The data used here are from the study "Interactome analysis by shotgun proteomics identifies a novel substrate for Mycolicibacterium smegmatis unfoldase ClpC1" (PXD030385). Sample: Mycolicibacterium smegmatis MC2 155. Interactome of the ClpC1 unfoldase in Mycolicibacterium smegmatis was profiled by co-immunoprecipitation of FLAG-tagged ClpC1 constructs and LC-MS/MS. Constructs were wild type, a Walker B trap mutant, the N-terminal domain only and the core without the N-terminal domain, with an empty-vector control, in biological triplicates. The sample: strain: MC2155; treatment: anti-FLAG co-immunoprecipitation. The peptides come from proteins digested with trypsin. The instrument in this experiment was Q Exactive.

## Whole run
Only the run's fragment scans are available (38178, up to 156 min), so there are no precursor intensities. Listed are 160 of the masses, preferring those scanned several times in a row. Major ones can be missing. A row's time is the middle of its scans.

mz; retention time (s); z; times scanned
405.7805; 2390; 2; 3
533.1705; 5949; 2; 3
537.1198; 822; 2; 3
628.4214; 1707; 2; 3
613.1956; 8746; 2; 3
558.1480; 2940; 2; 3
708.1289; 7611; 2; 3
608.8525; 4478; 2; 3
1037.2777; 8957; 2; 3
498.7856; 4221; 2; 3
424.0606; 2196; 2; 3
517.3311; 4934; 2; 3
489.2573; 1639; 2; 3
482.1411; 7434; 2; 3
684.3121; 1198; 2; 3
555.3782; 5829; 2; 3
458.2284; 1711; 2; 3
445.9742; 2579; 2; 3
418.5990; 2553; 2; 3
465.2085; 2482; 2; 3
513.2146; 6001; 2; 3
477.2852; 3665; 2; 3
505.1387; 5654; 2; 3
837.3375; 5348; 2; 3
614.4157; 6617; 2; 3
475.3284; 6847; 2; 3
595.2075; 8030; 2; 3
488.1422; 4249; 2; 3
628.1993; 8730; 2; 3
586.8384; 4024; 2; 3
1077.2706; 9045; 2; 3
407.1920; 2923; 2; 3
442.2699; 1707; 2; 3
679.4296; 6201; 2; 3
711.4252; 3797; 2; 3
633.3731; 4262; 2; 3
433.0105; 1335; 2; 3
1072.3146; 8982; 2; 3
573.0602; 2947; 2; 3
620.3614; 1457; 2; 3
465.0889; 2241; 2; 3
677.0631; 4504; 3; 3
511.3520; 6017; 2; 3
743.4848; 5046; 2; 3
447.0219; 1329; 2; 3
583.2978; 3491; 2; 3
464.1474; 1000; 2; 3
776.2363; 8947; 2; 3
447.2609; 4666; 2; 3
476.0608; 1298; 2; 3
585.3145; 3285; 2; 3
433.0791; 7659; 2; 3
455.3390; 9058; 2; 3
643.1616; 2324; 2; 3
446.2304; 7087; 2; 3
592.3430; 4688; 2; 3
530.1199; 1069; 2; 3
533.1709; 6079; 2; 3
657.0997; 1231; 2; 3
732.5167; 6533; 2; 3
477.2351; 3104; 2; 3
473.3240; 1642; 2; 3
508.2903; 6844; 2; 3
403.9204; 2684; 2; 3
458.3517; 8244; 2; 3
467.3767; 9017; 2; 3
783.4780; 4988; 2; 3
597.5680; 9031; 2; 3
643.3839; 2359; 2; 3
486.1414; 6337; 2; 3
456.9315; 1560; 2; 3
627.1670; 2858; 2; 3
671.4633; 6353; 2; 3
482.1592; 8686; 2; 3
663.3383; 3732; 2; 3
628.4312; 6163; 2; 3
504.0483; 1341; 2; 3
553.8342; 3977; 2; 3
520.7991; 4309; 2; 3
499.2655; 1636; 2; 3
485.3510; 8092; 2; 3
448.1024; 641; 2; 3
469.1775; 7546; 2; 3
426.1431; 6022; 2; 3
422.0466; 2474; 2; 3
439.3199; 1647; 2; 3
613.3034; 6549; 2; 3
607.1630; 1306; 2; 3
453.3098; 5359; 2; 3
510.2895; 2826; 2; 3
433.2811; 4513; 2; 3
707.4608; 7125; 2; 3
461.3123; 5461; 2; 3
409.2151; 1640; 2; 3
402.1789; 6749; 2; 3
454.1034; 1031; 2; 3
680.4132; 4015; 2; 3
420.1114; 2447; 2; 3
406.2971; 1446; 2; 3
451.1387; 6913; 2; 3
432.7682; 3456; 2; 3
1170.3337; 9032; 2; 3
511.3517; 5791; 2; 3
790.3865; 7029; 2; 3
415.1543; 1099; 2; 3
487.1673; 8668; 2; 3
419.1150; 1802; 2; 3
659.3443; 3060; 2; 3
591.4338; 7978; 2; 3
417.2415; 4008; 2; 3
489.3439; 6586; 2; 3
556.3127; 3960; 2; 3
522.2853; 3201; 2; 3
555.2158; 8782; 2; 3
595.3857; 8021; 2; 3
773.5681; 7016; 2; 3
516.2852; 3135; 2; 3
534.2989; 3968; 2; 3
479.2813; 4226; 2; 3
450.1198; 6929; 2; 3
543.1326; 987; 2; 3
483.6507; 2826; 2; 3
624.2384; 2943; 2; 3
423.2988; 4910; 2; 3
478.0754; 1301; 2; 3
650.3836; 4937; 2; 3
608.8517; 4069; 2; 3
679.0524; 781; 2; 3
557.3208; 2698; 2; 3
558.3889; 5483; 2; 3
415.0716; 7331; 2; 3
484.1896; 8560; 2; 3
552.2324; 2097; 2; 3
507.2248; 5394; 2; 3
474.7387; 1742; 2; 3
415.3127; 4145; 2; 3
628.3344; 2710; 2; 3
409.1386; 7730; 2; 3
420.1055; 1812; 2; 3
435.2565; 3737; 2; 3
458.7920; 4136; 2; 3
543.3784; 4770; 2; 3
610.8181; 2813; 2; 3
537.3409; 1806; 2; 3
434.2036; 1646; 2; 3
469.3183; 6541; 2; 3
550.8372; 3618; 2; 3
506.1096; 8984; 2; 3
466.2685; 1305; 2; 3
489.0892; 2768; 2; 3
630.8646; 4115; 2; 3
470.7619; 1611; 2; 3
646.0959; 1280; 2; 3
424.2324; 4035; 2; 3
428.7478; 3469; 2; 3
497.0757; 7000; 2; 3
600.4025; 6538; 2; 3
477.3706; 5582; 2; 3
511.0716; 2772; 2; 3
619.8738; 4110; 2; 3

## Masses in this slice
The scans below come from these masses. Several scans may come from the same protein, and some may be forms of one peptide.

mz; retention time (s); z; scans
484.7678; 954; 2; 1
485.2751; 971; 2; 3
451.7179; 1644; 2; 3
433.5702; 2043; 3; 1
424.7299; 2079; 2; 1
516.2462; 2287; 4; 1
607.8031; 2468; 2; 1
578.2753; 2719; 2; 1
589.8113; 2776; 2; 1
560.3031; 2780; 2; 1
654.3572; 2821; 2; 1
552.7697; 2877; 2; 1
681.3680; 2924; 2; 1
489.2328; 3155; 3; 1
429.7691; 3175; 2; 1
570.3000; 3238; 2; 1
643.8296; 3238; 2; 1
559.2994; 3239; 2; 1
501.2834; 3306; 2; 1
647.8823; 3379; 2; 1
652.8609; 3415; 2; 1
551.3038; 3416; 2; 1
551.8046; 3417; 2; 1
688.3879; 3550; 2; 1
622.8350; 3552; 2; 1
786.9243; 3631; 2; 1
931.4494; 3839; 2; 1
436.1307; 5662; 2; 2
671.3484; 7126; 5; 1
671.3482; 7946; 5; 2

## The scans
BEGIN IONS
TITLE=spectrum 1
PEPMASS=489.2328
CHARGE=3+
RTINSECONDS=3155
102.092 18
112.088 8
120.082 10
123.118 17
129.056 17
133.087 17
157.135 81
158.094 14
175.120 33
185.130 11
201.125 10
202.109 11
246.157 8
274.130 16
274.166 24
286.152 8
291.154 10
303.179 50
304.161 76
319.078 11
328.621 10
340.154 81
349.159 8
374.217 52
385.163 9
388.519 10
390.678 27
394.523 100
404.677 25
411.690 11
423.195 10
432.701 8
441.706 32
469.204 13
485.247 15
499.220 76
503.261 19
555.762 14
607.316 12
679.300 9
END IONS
Candidate peptides: unidentified

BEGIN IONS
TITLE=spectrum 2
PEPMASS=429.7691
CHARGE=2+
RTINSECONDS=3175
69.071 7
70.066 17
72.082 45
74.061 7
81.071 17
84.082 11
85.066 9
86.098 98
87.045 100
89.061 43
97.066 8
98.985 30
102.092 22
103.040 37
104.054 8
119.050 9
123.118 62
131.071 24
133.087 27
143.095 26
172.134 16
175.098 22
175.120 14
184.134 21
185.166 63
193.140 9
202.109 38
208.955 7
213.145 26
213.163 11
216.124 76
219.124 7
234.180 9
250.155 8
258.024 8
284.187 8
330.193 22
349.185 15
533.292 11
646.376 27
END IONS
Candidate peptides:
- LVIMNLR [very likely, 85%]
From: Iron-sulfur-binding reductase (MSMEI_0673, I7FE09)
Peak assignments:
72.082,imm V
86.098,imm L/I
104.054,imm M
175.120,y1
185.166,a2
213.163,b2
533.292,y4
646.376,y5

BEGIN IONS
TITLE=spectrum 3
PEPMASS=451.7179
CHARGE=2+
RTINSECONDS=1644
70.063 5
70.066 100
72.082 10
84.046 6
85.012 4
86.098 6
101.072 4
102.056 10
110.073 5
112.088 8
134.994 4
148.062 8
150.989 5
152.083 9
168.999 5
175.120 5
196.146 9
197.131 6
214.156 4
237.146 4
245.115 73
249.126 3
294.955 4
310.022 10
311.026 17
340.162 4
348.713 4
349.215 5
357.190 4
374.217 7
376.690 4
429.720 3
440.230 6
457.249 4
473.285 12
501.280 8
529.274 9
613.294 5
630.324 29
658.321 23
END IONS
Candidate peptides: unidentified

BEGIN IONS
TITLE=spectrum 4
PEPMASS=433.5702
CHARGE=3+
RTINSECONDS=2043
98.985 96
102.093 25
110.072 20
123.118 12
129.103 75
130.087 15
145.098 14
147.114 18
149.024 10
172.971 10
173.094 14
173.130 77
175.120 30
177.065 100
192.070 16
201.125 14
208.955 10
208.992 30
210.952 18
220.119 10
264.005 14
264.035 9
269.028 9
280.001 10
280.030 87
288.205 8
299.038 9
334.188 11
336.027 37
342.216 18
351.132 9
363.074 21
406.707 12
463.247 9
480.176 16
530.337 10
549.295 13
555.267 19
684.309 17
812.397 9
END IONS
Candidate peptides:
- SLTALKEHQDR picked at isotope +1 [near certain, 99%]
From: Cytochrome bc1 complex cytochrome b subunit (MSMEG_4263, A0R052)
Peak assignments:
110.072,imm H
173.130,a2
175.120,y1
201.125,b2
406.707,y6++
463.247,y7++
549.295,y9++
555.267,y4
684.309,y5
812.397,y6

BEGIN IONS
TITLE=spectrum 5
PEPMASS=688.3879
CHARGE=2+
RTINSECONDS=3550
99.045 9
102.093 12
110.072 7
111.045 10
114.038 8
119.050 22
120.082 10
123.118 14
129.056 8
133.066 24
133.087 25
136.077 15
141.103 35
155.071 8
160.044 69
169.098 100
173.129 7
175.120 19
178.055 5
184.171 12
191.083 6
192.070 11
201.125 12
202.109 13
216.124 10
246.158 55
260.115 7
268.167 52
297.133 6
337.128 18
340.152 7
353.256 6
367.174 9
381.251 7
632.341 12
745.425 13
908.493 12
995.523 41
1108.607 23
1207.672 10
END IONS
Candidate peptides:
- PAVISYLTVADAR [near certain, 99%]
From: Glyoxalase family protein (MSMEG_1417, A0QSB2)
Peak assignments:
136.077,imm Y
141.103,a2
169.098,b2
173.129,int(IS-CO)
175.120,y1
201.125,int(IS)
246.158,y2
268.167,b3
353.256,a4
381.251,b4
632.341,y6
745.425,y7
908.493,y8
995.523,y9
1108.607,y10
1207.672,y11

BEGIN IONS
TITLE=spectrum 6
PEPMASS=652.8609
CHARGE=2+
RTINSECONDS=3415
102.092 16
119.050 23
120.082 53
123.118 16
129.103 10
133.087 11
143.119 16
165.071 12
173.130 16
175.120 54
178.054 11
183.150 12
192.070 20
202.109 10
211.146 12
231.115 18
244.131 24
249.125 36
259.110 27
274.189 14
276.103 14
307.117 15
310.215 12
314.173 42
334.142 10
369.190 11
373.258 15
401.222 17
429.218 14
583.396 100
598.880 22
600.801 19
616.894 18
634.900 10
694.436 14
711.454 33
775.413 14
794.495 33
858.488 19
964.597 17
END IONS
Candidate peptides:
- EFGLM(ox)QPIVVR [near certain, 99%]
From: Chromosome-partitioning protein parB (parB, I7GC04)
Peak assignments:
120.082,imm F
175.120,y1
183.150,int(PI-CO)
211.146,int(PI)
249.125,a2
259.110,b2-H2O
274.189,y2
276.103,int(M(ox)Q)
310.215,int(PIV)
334.142,b3
373.258,y3
429.218,b4-H2O
583.396,y5
711.454,y6
794.495,y7-CH4SO
858.488,y7
964.597,y9-CH4SO

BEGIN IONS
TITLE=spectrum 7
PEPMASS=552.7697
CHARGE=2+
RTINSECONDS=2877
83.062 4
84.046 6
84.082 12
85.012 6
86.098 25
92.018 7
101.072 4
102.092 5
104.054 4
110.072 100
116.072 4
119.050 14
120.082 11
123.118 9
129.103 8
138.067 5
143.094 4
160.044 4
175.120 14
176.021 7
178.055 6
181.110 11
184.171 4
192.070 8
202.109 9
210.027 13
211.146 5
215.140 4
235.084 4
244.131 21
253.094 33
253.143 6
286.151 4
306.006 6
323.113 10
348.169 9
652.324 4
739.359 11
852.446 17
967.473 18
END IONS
Candidate peptides:
- HDLSAMFQR [near certain, 99%]
From: 5-oxoprolinase (ATP-hydrolyzing) (MSMEI_3879, I7G417)
Peak assignments:
84.046,imm Q-NH3
86.098,imm L/I
101.072,imm Q
104.054,imm M
110.072,imm H
120.082,imm F
175.120,y1
235.084,b2-H2O
253.094,b2
286.151,y2-NH3
348.169,b3-H2O
652.324,y5
739.359,y6
852.446,y7
967.473,y8

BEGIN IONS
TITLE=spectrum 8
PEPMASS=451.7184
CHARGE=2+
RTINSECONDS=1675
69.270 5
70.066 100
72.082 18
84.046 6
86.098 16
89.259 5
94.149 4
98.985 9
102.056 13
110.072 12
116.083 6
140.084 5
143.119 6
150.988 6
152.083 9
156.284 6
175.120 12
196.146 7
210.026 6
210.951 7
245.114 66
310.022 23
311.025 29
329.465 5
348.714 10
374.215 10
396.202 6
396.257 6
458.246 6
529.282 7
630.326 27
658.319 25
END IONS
Candidate peptides: unknown

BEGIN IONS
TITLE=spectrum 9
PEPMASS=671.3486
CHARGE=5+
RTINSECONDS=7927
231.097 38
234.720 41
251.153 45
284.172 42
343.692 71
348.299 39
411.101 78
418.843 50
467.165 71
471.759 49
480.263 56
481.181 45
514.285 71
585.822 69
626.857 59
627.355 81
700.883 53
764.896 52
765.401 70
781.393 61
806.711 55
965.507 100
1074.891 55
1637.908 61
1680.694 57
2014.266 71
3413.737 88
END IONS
Candidate peptides:
- VDILLQGEAVDAFSAIVHKDGASAYGNKM(ox)TSK picked at isotope +1 [toss-up, 60%]
From: Elongation factor 4 (lepA, I7G5I5), if the peptide is right
Peak assignments:
781.393,y7

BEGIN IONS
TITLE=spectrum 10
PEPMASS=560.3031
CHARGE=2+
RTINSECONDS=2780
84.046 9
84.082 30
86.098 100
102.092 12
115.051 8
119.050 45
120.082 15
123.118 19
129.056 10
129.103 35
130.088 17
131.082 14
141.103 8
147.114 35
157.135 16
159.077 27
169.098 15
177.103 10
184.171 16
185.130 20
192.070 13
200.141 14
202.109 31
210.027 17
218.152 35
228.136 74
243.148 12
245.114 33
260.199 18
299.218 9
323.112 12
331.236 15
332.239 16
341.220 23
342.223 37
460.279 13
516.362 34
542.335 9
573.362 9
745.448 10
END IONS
Candidate peptides:
- TGTDTAIAELK [near certain, 99%]
From: Glyoxalase family protein (MSMEG_1417, A0QSB2)
Peak assignments:
84.046,imm E-H2O
84.082,imm K-NH3
86.098,imm L/I
129.103,y1-H2O
130.088,y1-NH3
131.082,a2
147.114,y1
159.077,b2
260.199,y2
460.279,y4
573.362,y5
745.448,y7

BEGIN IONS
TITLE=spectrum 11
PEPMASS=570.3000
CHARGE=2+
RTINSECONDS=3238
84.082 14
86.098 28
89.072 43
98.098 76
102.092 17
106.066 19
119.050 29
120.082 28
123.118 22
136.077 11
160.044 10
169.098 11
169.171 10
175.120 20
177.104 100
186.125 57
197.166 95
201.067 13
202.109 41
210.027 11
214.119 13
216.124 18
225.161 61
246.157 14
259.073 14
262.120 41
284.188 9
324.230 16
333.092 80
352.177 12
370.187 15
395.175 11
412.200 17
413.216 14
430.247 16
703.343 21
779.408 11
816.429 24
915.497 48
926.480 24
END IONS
Candidate peptides:
- NVFSYVPGTR [very likely, 90%]
From: Monooxygenase (MSMEG_1030, A0QR91)
Peak assignments:
120.082,imm F
136.077,imm Y
175.120,y1
186.125,a2
214.119,b2
413.216,y4-NH3
430.247,y4
779.408,y7
926.480,y8

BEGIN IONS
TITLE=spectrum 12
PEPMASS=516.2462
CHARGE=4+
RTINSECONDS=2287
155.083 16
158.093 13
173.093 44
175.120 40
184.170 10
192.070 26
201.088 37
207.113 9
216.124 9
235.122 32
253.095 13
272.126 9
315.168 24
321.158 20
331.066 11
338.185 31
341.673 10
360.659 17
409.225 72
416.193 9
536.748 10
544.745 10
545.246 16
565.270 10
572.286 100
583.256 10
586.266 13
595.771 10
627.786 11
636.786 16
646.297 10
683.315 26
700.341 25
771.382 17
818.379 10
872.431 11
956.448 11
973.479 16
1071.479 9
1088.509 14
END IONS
Candidate peptides:
- AEAPHSAATHDTTAQYAYR picked at isotope +1 [near certain, 99%]
From: RNA helicase (rhlE, I7G5C3)
Peak assignments:
158.093,y1-NH3
173.093,a2
175.120,y1
201.088,b2
235.122,int(PH)
253.095,int(HD)
272.126,b3
321.158,y2-NH3
338.185,y2
409.225,y3
544.745,b11++
545.246,b11++ iso1
572.286,y4
586.266,b12-H2O++
636.786,b13-H2O++
646.297,b7-H2O
683.315,y5-NH3
700.341,y5
771.382,y6
818.379,b9-H2O
872.431,y7
956.448,y8-NH3
973.479,y8
1071.479,y9-NH3
1088.509,y9

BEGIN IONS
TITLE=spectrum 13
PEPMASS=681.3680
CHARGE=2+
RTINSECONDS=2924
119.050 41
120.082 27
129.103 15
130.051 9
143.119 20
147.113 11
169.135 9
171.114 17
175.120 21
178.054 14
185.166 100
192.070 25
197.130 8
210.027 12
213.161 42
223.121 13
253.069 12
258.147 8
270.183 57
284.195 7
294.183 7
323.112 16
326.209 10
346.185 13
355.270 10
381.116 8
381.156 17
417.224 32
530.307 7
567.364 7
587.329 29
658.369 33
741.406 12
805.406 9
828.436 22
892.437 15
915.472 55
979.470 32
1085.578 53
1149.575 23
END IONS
Candidate peptides:
- VIGLSSM(ox)AGIAGNR [near certain, 99%]
From: 3-oxoacyl-acyl-carrier protein reductase FabG4 (fabG4, I7G1P3)
Peak assignments:
143.119,int(IG-CO)
171.114,int(IG)
175.120,y1
185.166,a2
213.161,b2
258.147,int(GLS)
270.183,b3
346.185,y3
417.224,y4
530.307,y5
587.329,y6
658.369,y7
741.406,y8-CH4SO
805.406,y8
828.436,y9-CH4SO
892.437,y9
915.472,y10-CH4SO
979.470,y10
1085.578,y12-CH4SO
1149.575,y12

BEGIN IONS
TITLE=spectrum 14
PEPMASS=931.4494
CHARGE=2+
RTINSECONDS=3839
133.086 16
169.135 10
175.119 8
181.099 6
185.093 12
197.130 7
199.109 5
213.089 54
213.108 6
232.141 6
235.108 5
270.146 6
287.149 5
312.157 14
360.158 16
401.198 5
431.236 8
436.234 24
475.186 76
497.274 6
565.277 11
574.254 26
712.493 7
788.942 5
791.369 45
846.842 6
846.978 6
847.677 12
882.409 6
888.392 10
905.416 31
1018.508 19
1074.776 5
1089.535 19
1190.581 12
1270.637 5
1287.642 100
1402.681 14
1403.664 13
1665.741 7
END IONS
Candidate peptides:
- VPDFDPTALNPEEGFGR picked at isotope +1 [near certain, 99%]
From: ATP-dependent protease ATP-binding subunit ClpC2 (MSMEI_2723, I7G7G0)
Peak assignments:
169.135,a2
175.119,y1
181.099,int(PT-H2O)
185.093,int(PD-CO)
197.130,b2
199.109,int(PT)
213.089,int(PD)
232.141,y2
270.146,int(PTA)
312.157,b3
360.158,int(PDF)
436.234,y4
475.186,int(PDFD)
497.274,int(PTALN)
565.277,y5
574.254,b5
791.369,y7
888.392,y8-NH3
905.416,y8
1018.508,y9
1089.535,y10
1190.581,y11
1270.637,y12-NH3
1287.642,y12
1402.681,y13

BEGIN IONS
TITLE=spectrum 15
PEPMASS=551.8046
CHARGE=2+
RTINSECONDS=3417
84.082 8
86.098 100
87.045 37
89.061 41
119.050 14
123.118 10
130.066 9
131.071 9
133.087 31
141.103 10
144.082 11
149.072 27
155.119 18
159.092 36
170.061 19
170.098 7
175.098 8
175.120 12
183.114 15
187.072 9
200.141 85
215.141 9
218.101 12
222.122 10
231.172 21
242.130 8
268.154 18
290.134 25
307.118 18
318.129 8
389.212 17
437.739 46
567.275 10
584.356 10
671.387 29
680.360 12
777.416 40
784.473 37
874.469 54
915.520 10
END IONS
Candidate peptides:
- WMLSGPVGVR picked at isotope +1 [very likely, 90%]
From: Glyoxalase family protein (MSMEG_1417, A0QSB2)
Peak assignments:
86.098,imm L/I
159.092,imm W
175.120,y1
290.134,a2
318.129,b2
584.356,y6
671.387,y7
784.473,y8
915.520,y9

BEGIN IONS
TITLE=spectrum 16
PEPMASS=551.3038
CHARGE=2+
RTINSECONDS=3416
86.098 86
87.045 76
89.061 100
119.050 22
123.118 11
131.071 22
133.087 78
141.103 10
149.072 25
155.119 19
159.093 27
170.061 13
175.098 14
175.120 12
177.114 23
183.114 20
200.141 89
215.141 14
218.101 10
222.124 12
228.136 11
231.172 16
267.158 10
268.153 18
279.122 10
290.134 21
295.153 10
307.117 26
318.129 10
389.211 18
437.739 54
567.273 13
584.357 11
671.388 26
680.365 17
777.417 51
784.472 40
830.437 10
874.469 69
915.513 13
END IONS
Candidate peptides:
- WMLSGPVGVR [near certain, 99%]
From: Glyoxalase family protein (MSMEG_1417, A0QSB2)
Peak assignments:
86.098,imm L/I
159.093,imm W
175.120,y1
290.134,a2
318.129,b2
584.357,y6
671.388,y7
784.472,y8
915.513,y9

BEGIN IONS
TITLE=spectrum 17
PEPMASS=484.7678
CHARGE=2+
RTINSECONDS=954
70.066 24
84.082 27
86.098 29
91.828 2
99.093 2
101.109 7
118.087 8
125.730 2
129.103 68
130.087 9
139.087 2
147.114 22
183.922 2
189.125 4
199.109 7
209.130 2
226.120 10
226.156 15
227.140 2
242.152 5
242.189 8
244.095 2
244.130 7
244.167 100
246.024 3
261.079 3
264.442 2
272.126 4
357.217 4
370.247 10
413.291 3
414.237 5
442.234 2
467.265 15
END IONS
Candidate peptides:
- KIDFGYPK picked at isotope +1 [very likely, 90%]
From: Uncharacterized protein (MSMEI_3100, I7GAN4)
Peak assignments:
70.066,imm P
84.082,imm K-NH3
86.098,imm L/I
101.109,a1
129.103,y1-H2O
130.087,y1-NH3
147.114,y1
226.156,y2-H2O
227.140,y2-NH3
242.189,b2
244.130,b4-NH3++
244.167,y2
357.217,b3

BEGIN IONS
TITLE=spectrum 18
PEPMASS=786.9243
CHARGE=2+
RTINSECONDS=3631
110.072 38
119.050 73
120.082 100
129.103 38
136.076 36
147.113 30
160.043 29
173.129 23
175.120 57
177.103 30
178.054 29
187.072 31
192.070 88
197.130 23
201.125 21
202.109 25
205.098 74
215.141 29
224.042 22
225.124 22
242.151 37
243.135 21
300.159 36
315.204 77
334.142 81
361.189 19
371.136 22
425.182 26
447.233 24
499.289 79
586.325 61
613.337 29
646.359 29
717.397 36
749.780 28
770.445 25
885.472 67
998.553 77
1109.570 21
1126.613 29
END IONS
Candidate peptides:
- FGELQLDALSPSPAK [near certain, 99%]
From: von Willebrand factor type A (MSMEI_5359, I7FKG6)
Peak assignments:
120.082,imm F
129.103,y1-H2O
147.113,y1
177.103,a2
187.072,int(GE)
201.125,y2-NH3
205.098,b2
215.141,int(EL-CO)
225.124,int(EL-H2O)
242.151,int(LQ)
243.135,int(EL)
300.159,int(GEL)
315.204,y3
334.142,b3
499.289,y5
586.325,y6
770.445,y8
885.472,y9
998.553,y10
1126.613,y11

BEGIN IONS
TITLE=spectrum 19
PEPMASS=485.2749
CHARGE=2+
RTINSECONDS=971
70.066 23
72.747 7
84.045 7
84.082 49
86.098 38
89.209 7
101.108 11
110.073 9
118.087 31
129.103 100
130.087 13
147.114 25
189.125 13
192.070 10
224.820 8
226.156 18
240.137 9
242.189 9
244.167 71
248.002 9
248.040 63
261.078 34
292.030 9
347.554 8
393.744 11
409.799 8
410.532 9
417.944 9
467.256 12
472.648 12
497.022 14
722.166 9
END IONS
Candidate peptides:
- KIDFGYPK picked at isotope +2 [toss-up, 55%]
From: Uncharacterized protein (MSMEI_3100, I7GAN4), if the peptide is right
Peak assignments:
70.066,imm P
84.082,imm K-NH3
86.098,imm L/I
101.108,a1
129.103,y1-H2O
130.087,y1-NH3
147.114,y1
226.156,y2-H2O
242.189,b2
244.167,y2

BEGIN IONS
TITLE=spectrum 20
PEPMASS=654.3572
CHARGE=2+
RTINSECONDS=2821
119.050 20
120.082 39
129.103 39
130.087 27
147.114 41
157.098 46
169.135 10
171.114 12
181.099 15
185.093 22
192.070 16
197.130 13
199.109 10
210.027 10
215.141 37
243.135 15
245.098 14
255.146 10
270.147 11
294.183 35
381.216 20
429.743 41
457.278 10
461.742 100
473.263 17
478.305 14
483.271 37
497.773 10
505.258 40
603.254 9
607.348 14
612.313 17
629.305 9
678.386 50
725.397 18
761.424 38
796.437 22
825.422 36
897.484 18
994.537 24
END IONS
Candidate peptides:
- EIAPTAIEPNPR [near certain, 99%]
From: Chromosome-partitioning protein parB (parB, I7GC04)
Peak assignments:
215.141,a2
243.135,b2
255.146,y2-NH3
270.147,int(APT)
483.271,y4
497.773,y9++
612.313,y5
678.386,b7-H2O
725.397,y6
796.437,y7
897.484,y8
994.537,y9

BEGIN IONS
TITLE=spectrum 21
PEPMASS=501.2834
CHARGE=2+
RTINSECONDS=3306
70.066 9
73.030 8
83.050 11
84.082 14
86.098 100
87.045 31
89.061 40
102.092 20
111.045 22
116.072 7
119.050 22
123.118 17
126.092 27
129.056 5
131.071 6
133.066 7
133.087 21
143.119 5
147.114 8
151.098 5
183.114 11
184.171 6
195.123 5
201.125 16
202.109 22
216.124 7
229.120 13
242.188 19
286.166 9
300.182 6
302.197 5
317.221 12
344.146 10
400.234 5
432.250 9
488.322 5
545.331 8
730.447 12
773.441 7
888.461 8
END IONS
Candidate peptides:
- LDDLIDGIK [near certain, 99%]
From: ATP-dependent protease ATP-binding subunit ClpC2 (MSMEI_2723, I7G7G0)
Peak assignments:
84.082,imm K-NH3
86.098,imm L/I
147.114,y1
201.125,a2
229.120,b2
242.188,y2-H2O
317.221,y3
344.146,b3
432.250,y4
545.331,y5
773.441,y7
888.461,y8

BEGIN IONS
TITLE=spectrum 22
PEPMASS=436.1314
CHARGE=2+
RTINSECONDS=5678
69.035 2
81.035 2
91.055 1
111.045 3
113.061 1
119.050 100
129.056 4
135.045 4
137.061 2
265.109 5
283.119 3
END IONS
Candidate peptides: unidentified

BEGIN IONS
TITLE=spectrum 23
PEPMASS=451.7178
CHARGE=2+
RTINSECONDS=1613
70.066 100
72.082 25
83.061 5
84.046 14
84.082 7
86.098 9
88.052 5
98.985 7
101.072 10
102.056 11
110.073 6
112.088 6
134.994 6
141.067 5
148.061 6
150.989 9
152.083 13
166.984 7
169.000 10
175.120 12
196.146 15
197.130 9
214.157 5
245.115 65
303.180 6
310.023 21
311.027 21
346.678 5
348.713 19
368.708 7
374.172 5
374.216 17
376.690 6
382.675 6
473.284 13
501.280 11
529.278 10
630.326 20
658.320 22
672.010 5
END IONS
Candidate peptides: no confident match

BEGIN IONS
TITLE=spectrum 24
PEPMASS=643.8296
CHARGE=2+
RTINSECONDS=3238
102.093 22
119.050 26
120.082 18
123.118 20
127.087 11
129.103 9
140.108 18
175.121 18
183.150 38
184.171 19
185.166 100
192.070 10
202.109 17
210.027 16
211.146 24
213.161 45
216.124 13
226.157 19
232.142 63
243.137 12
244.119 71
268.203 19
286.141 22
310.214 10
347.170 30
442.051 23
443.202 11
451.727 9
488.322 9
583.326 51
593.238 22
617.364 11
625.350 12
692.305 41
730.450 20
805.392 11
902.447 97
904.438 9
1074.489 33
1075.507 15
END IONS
Candidate peptides:
- VLGDPIVMDDGR [near certain, 99%]
From: Glyoxalase family protein (MSMEG_1417, A0QSB2)
Peak assignments:
175.121,y1
183.150,int(PI-CO)
185.166,a2
211.146,int(PI)
213.161,b2
232.142,y2
286.141,int(LGD)
310.214,int(PIV)
347.170,y3
451.727,y8++
593.238,y5
692.305,y6
805.392,y7
902.447,y8
1074.489,y10

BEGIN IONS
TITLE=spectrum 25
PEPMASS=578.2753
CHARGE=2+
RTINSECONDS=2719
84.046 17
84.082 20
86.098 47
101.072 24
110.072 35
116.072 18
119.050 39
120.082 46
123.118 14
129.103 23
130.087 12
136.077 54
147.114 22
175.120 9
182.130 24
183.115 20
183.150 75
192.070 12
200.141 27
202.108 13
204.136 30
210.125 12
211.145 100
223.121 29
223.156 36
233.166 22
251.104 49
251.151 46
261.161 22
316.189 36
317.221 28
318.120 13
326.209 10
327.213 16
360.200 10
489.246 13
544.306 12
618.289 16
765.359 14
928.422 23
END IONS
Candidate peptides:
- QVYFEEAGGR [very likely, 90%]
From: 5-oxoprolinase (ATP-hydrolyzing) (MSMEI_3879, I7G417)
Peak assignments:
84.046,imm E-H2O
101.072,a1
120.082,imm F
136.077,imm Y
175.120,y1
200.141,a2
210.125,b2-H2O
360.200,y4
489.246,y5
618.289,y6
765.359,y7
928.422,y8

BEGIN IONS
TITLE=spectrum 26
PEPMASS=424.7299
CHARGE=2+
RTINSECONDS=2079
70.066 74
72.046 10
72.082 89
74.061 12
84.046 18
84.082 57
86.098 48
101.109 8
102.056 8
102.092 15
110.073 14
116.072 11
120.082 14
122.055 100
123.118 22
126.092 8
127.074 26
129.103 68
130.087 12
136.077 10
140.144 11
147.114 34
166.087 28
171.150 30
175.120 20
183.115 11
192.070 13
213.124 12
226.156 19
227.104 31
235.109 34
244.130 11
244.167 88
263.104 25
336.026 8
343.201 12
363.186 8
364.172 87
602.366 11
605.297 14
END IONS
Candidate peptides:
- DFVKDPK [very likely, 85%]
From: Extracellular ligand-binding receptor (MSMEI_2907, I7G843)
Peak assignments:
70.066,imm P
72.082,imm V
84.082,imm K-NH3
101.109,imm K
120.082,imm F
129.103,y1-H2O
130.087,y1-NH3
147.114,y1
226.156,y2-H2O
235.109,a2
244.167,y2
263.104,b2
605.297,b5

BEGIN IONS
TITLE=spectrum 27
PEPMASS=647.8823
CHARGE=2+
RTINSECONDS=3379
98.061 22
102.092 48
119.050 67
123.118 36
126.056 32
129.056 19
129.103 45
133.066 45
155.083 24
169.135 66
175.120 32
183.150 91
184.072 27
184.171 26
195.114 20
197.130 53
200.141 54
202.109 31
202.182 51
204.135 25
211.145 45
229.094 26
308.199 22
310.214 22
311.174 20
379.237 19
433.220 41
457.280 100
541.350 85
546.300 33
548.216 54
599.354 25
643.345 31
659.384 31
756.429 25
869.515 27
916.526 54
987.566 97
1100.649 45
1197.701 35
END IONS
Candidate peptides:
- PPLAGSLLIGGSGR [near certain, 99%]
From: 3-oxoacyl-acyl-carrier protein reductase FabG4 (fabG4, I7G1P3)
Peak assignments:
175.120,y1
195.114,b2
308.199,b3
379.237,b4
433.220,y5
546.300,y6
599.354,y13++
659.384,y7
916.526,y10
987.566,y11
1100.649,y12
1197.701,y13

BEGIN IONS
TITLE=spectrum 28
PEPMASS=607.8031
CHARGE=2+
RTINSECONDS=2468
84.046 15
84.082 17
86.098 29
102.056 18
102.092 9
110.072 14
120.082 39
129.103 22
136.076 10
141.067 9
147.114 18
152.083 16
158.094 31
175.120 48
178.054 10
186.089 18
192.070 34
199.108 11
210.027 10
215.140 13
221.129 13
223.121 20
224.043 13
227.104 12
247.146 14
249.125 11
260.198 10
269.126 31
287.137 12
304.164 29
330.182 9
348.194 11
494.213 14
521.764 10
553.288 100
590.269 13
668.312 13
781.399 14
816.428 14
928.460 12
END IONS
Candidate peptides:
- NATFIDPSGHR [near certain, 99%]
From: Glyoxalase family protein (MSMEG_1417, A0QSB2)
Peak assignments:
86.098,imm L/I
110.072,imm H
120.082,imm F
158.094,a2
175.120,y1
186.089,b2
221.129,int(TF-CO)
249.125,int(TF)
269.126,b3-H2O
287.137,b3
553.288,y5
668.312,y6
781.399,y7
928.460,y8

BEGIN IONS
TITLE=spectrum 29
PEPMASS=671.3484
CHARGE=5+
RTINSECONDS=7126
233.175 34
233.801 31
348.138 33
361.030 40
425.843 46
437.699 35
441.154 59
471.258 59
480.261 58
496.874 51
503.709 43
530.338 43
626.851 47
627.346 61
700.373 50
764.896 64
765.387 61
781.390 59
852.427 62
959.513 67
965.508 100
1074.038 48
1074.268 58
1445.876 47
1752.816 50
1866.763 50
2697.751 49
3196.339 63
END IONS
Candidate peptides:
- VDILLQGEAVDAFSAIVHKDGASAYGNKM(ox)TSK picked at isotope +1 [toss-up, 55%]
From: Elongation factor 4 (lepA, I7G5I5), if the peptide is right
Peak assignments:
781.390,y7

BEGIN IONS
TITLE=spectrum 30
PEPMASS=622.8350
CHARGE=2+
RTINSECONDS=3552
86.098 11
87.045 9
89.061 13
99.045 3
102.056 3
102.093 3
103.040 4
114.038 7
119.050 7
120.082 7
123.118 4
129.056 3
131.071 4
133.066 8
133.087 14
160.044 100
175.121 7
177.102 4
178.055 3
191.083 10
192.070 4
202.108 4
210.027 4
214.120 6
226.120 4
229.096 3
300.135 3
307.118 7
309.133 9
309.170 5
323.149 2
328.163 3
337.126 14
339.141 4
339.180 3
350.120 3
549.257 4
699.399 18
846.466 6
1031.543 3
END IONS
Candidate peptides:
- VNNAFPQWLR [near certain, 99%]
From: Monooxygenase (MSMEG_1030, A0QR91)
Peak assignments:
86.098,imm L/I
120.082,imm F
175.121,y1
214.120,b2
328.163,b3
699.399,y5
846.466,y6
1031.543,y8

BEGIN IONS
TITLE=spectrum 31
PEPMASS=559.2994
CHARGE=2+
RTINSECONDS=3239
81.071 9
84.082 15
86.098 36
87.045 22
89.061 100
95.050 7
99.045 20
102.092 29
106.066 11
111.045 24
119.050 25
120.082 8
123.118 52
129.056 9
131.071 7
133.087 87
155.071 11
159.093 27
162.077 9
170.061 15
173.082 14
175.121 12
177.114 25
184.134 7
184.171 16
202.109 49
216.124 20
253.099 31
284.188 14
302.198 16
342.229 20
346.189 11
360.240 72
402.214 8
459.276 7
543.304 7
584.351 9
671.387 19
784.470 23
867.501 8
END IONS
Relative to scan 16, the neutral mass is about 15.99 Da heavier. Recurring here: that scan's y1, y6, y7 and y8.
Candidate peptides:
- WM(ox)LSGPVGVR [very likely, 90%]
From: Glyoxalase family protein (MSMEG_1417, A0QSB2)
Peak assignments:
86.098,imm L/I
159.093,imm W
175.121,y1
584.351,y6
671.387,y7
784.470,y8
867.501,y9-CH4SO

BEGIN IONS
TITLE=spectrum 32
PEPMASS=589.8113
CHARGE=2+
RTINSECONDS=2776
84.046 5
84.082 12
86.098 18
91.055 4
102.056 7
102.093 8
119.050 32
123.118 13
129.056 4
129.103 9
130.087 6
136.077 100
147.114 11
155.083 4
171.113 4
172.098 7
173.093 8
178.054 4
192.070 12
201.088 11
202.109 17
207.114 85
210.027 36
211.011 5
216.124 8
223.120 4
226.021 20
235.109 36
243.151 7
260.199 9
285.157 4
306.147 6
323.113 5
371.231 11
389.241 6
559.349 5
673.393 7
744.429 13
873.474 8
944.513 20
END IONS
Candidate peptides:
- AYAEANGIEIK [near certain, 99%]
From: Extracellular ligand-binding receptor (MSMEI_2907, I7G843)
Peak assignments:
84.046,imm E-H2O
84.082,imm K-NH3
86.098,imm L/I
102.056,imm E
129.103,y1-H2O
130.087,y1-NH3
136.077,imm Y
147.114,y1
171.113,int(GI)
173.093,int(AE-CO)
201.088,int(AE)
207.114,a2
235.109,b2
260.199,y2
285.157,int(NGI)
306.147,b3
371.231,y3-H2O
389.241,y3
559.349,y5
673.393,y6
744.429,y7
873.474,y8
944.513,y9

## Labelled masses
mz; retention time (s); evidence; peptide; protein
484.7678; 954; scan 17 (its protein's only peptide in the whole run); KIDFGYPK picked at isotope +1; Uncharacterized protein (I7GAN4) (rests on one peptide)
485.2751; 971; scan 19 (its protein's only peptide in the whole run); KIDFGYPK picked at isotope +2 (uncertain); Uncharacterized protein (I7GAN4), if the peptide is right (rests on one peptide)
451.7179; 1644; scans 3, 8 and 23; no label; -
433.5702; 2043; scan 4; SLTALKEHQDR picked at isotope +1; Cytochrome bc1 complex cytochrome b subunit (A0R052)
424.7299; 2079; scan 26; DFVKDPK; Extracellular ligand-binding receptor (I7G843)
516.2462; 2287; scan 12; AEAPHSAATHDTTAQYAYR picked at isotope +1; rhlE
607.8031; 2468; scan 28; NATFIDPSGHR; Glyoxalase family protein (A0QSB2)
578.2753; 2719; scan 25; QVYFEEAGGR; 5-oxoprolinase (ATP-hydrolyzing) (I7G417)
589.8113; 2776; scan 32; AYAEANGIEIK; Extracellular ligand-binding receptor (I7G843)
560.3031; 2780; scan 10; TGTDTAIAELK; Glyoxalase family protein (A0QSB2)
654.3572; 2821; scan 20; EIAPTAIEPNPR; parB
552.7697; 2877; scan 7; HDLSAMFQR; 5-oxoprolinase (ATP-hydrolyzing) (I7G417)
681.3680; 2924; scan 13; VIGLSSM(ox)AGIAGNR; fabG4
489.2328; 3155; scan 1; no label; -
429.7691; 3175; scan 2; LVIMNLR; Iron-sulfur-binding reductase (I7FE09)
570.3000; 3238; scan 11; NVFSYVPGTR; Monooxygenase (A0QR91)
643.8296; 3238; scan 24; VLGDPIVMDDGR; Glyoxalase family protein (A0QSB2)
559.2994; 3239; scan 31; WM(ox)LSGPVGVR; Glyoxalase family protein (A0QSB2)
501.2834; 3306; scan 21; LDDLIDGIK; ATP-dependent protease ATP-binding subunit ClpC2 (I7G7G0)
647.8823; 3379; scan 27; PPLAGSLLIGGSGR; fabG4
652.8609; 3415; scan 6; EFGLM(ox)QPIVVR; parB
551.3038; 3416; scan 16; WMLSGPVGVR; Glyoxalase family protein (A0QSB2)
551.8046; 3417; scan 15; WMLSGPVGVR picked at isotope +1; Glyoxalase family protein (A0QSB2)
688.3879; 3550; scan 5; PAVISYLTVADAR; Glyoxalase family protein (A0QSB2)
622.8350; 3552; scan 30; VNNAFPQWLR; Monooxygenase (A0QR91)
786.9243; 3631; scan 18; FGELQLDALSPSPAK; von Willebrand factor type A (I7FKG6)
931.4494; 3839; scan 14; VPDFDPTALNPEEGFGR picked at isotope +1; ATP-dependent protease ATP-binding subunit ClpC2 (I7G7G0)
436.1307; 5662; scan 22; no label; -
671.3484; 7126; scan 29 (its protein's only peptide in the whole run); VDILLQGEAVDAFSAIVHKDGASAYGNKM(ox)TSK picked at isotope +1 (uncertain); lepA, if the peptide is right (rests on one peptide)
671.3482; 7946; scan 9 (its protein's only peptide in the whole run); VDILLQGEAVDAFSAIVHKDGASAYGNKM(ox)TSK picked at isotope +1 (uncertain); lepA, if the peptide is right (rests on one peptide)

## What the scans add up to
- Scans 5, 10, 15, 16, 24, 28 and 31: 5 peptides of Glyoxalase family protein (MSMEG_1417, A0QSB2). These scans cover residues 49-59, 68-80, 94-105 and 174-194 of its 427 residues.
- Scans 6 and 20: 2 peptides of Chromosome-partitioning protein parB (parB, I7GC04). These scans cover residues 88-99 and 119-129 of its 351 residues.
- Scans 7 and 25: 2 peptides of 5-oxoprolinase (ATP-hydrolyzing) (MSMEI_3879, I7G417). These scans cover residues 251-259 and 382-391 of its 446 residues.
- Scans 11 and 30: 2 peptides of Monooxygenase (MSMEG_1030, A0QR91). These scans cover residues 215-234 of its 499 residues.
- Scans 13 and 27: 2 peptides of 3-oxoacyl-acyl-carrier protein reductase FabG4 (fabG4, I7G1P3). These scans cover residues 38-51 and 338-351 of its 450 residues.
- Scans 14 and 21: 2 peptides of ATP-dependent protease ATP-binding subunit ClpC2 (MSMEI_2723, I7G7G0). These scans cover residues 13-21 and 85-101 of its 244 residues.
- Scans 26 and 32: 2 peptides of Extracellular ligand-binding receptor (MSMEI_2907, I7G843). These scans cover residues 207-217 and 317-323 of its 422 residues.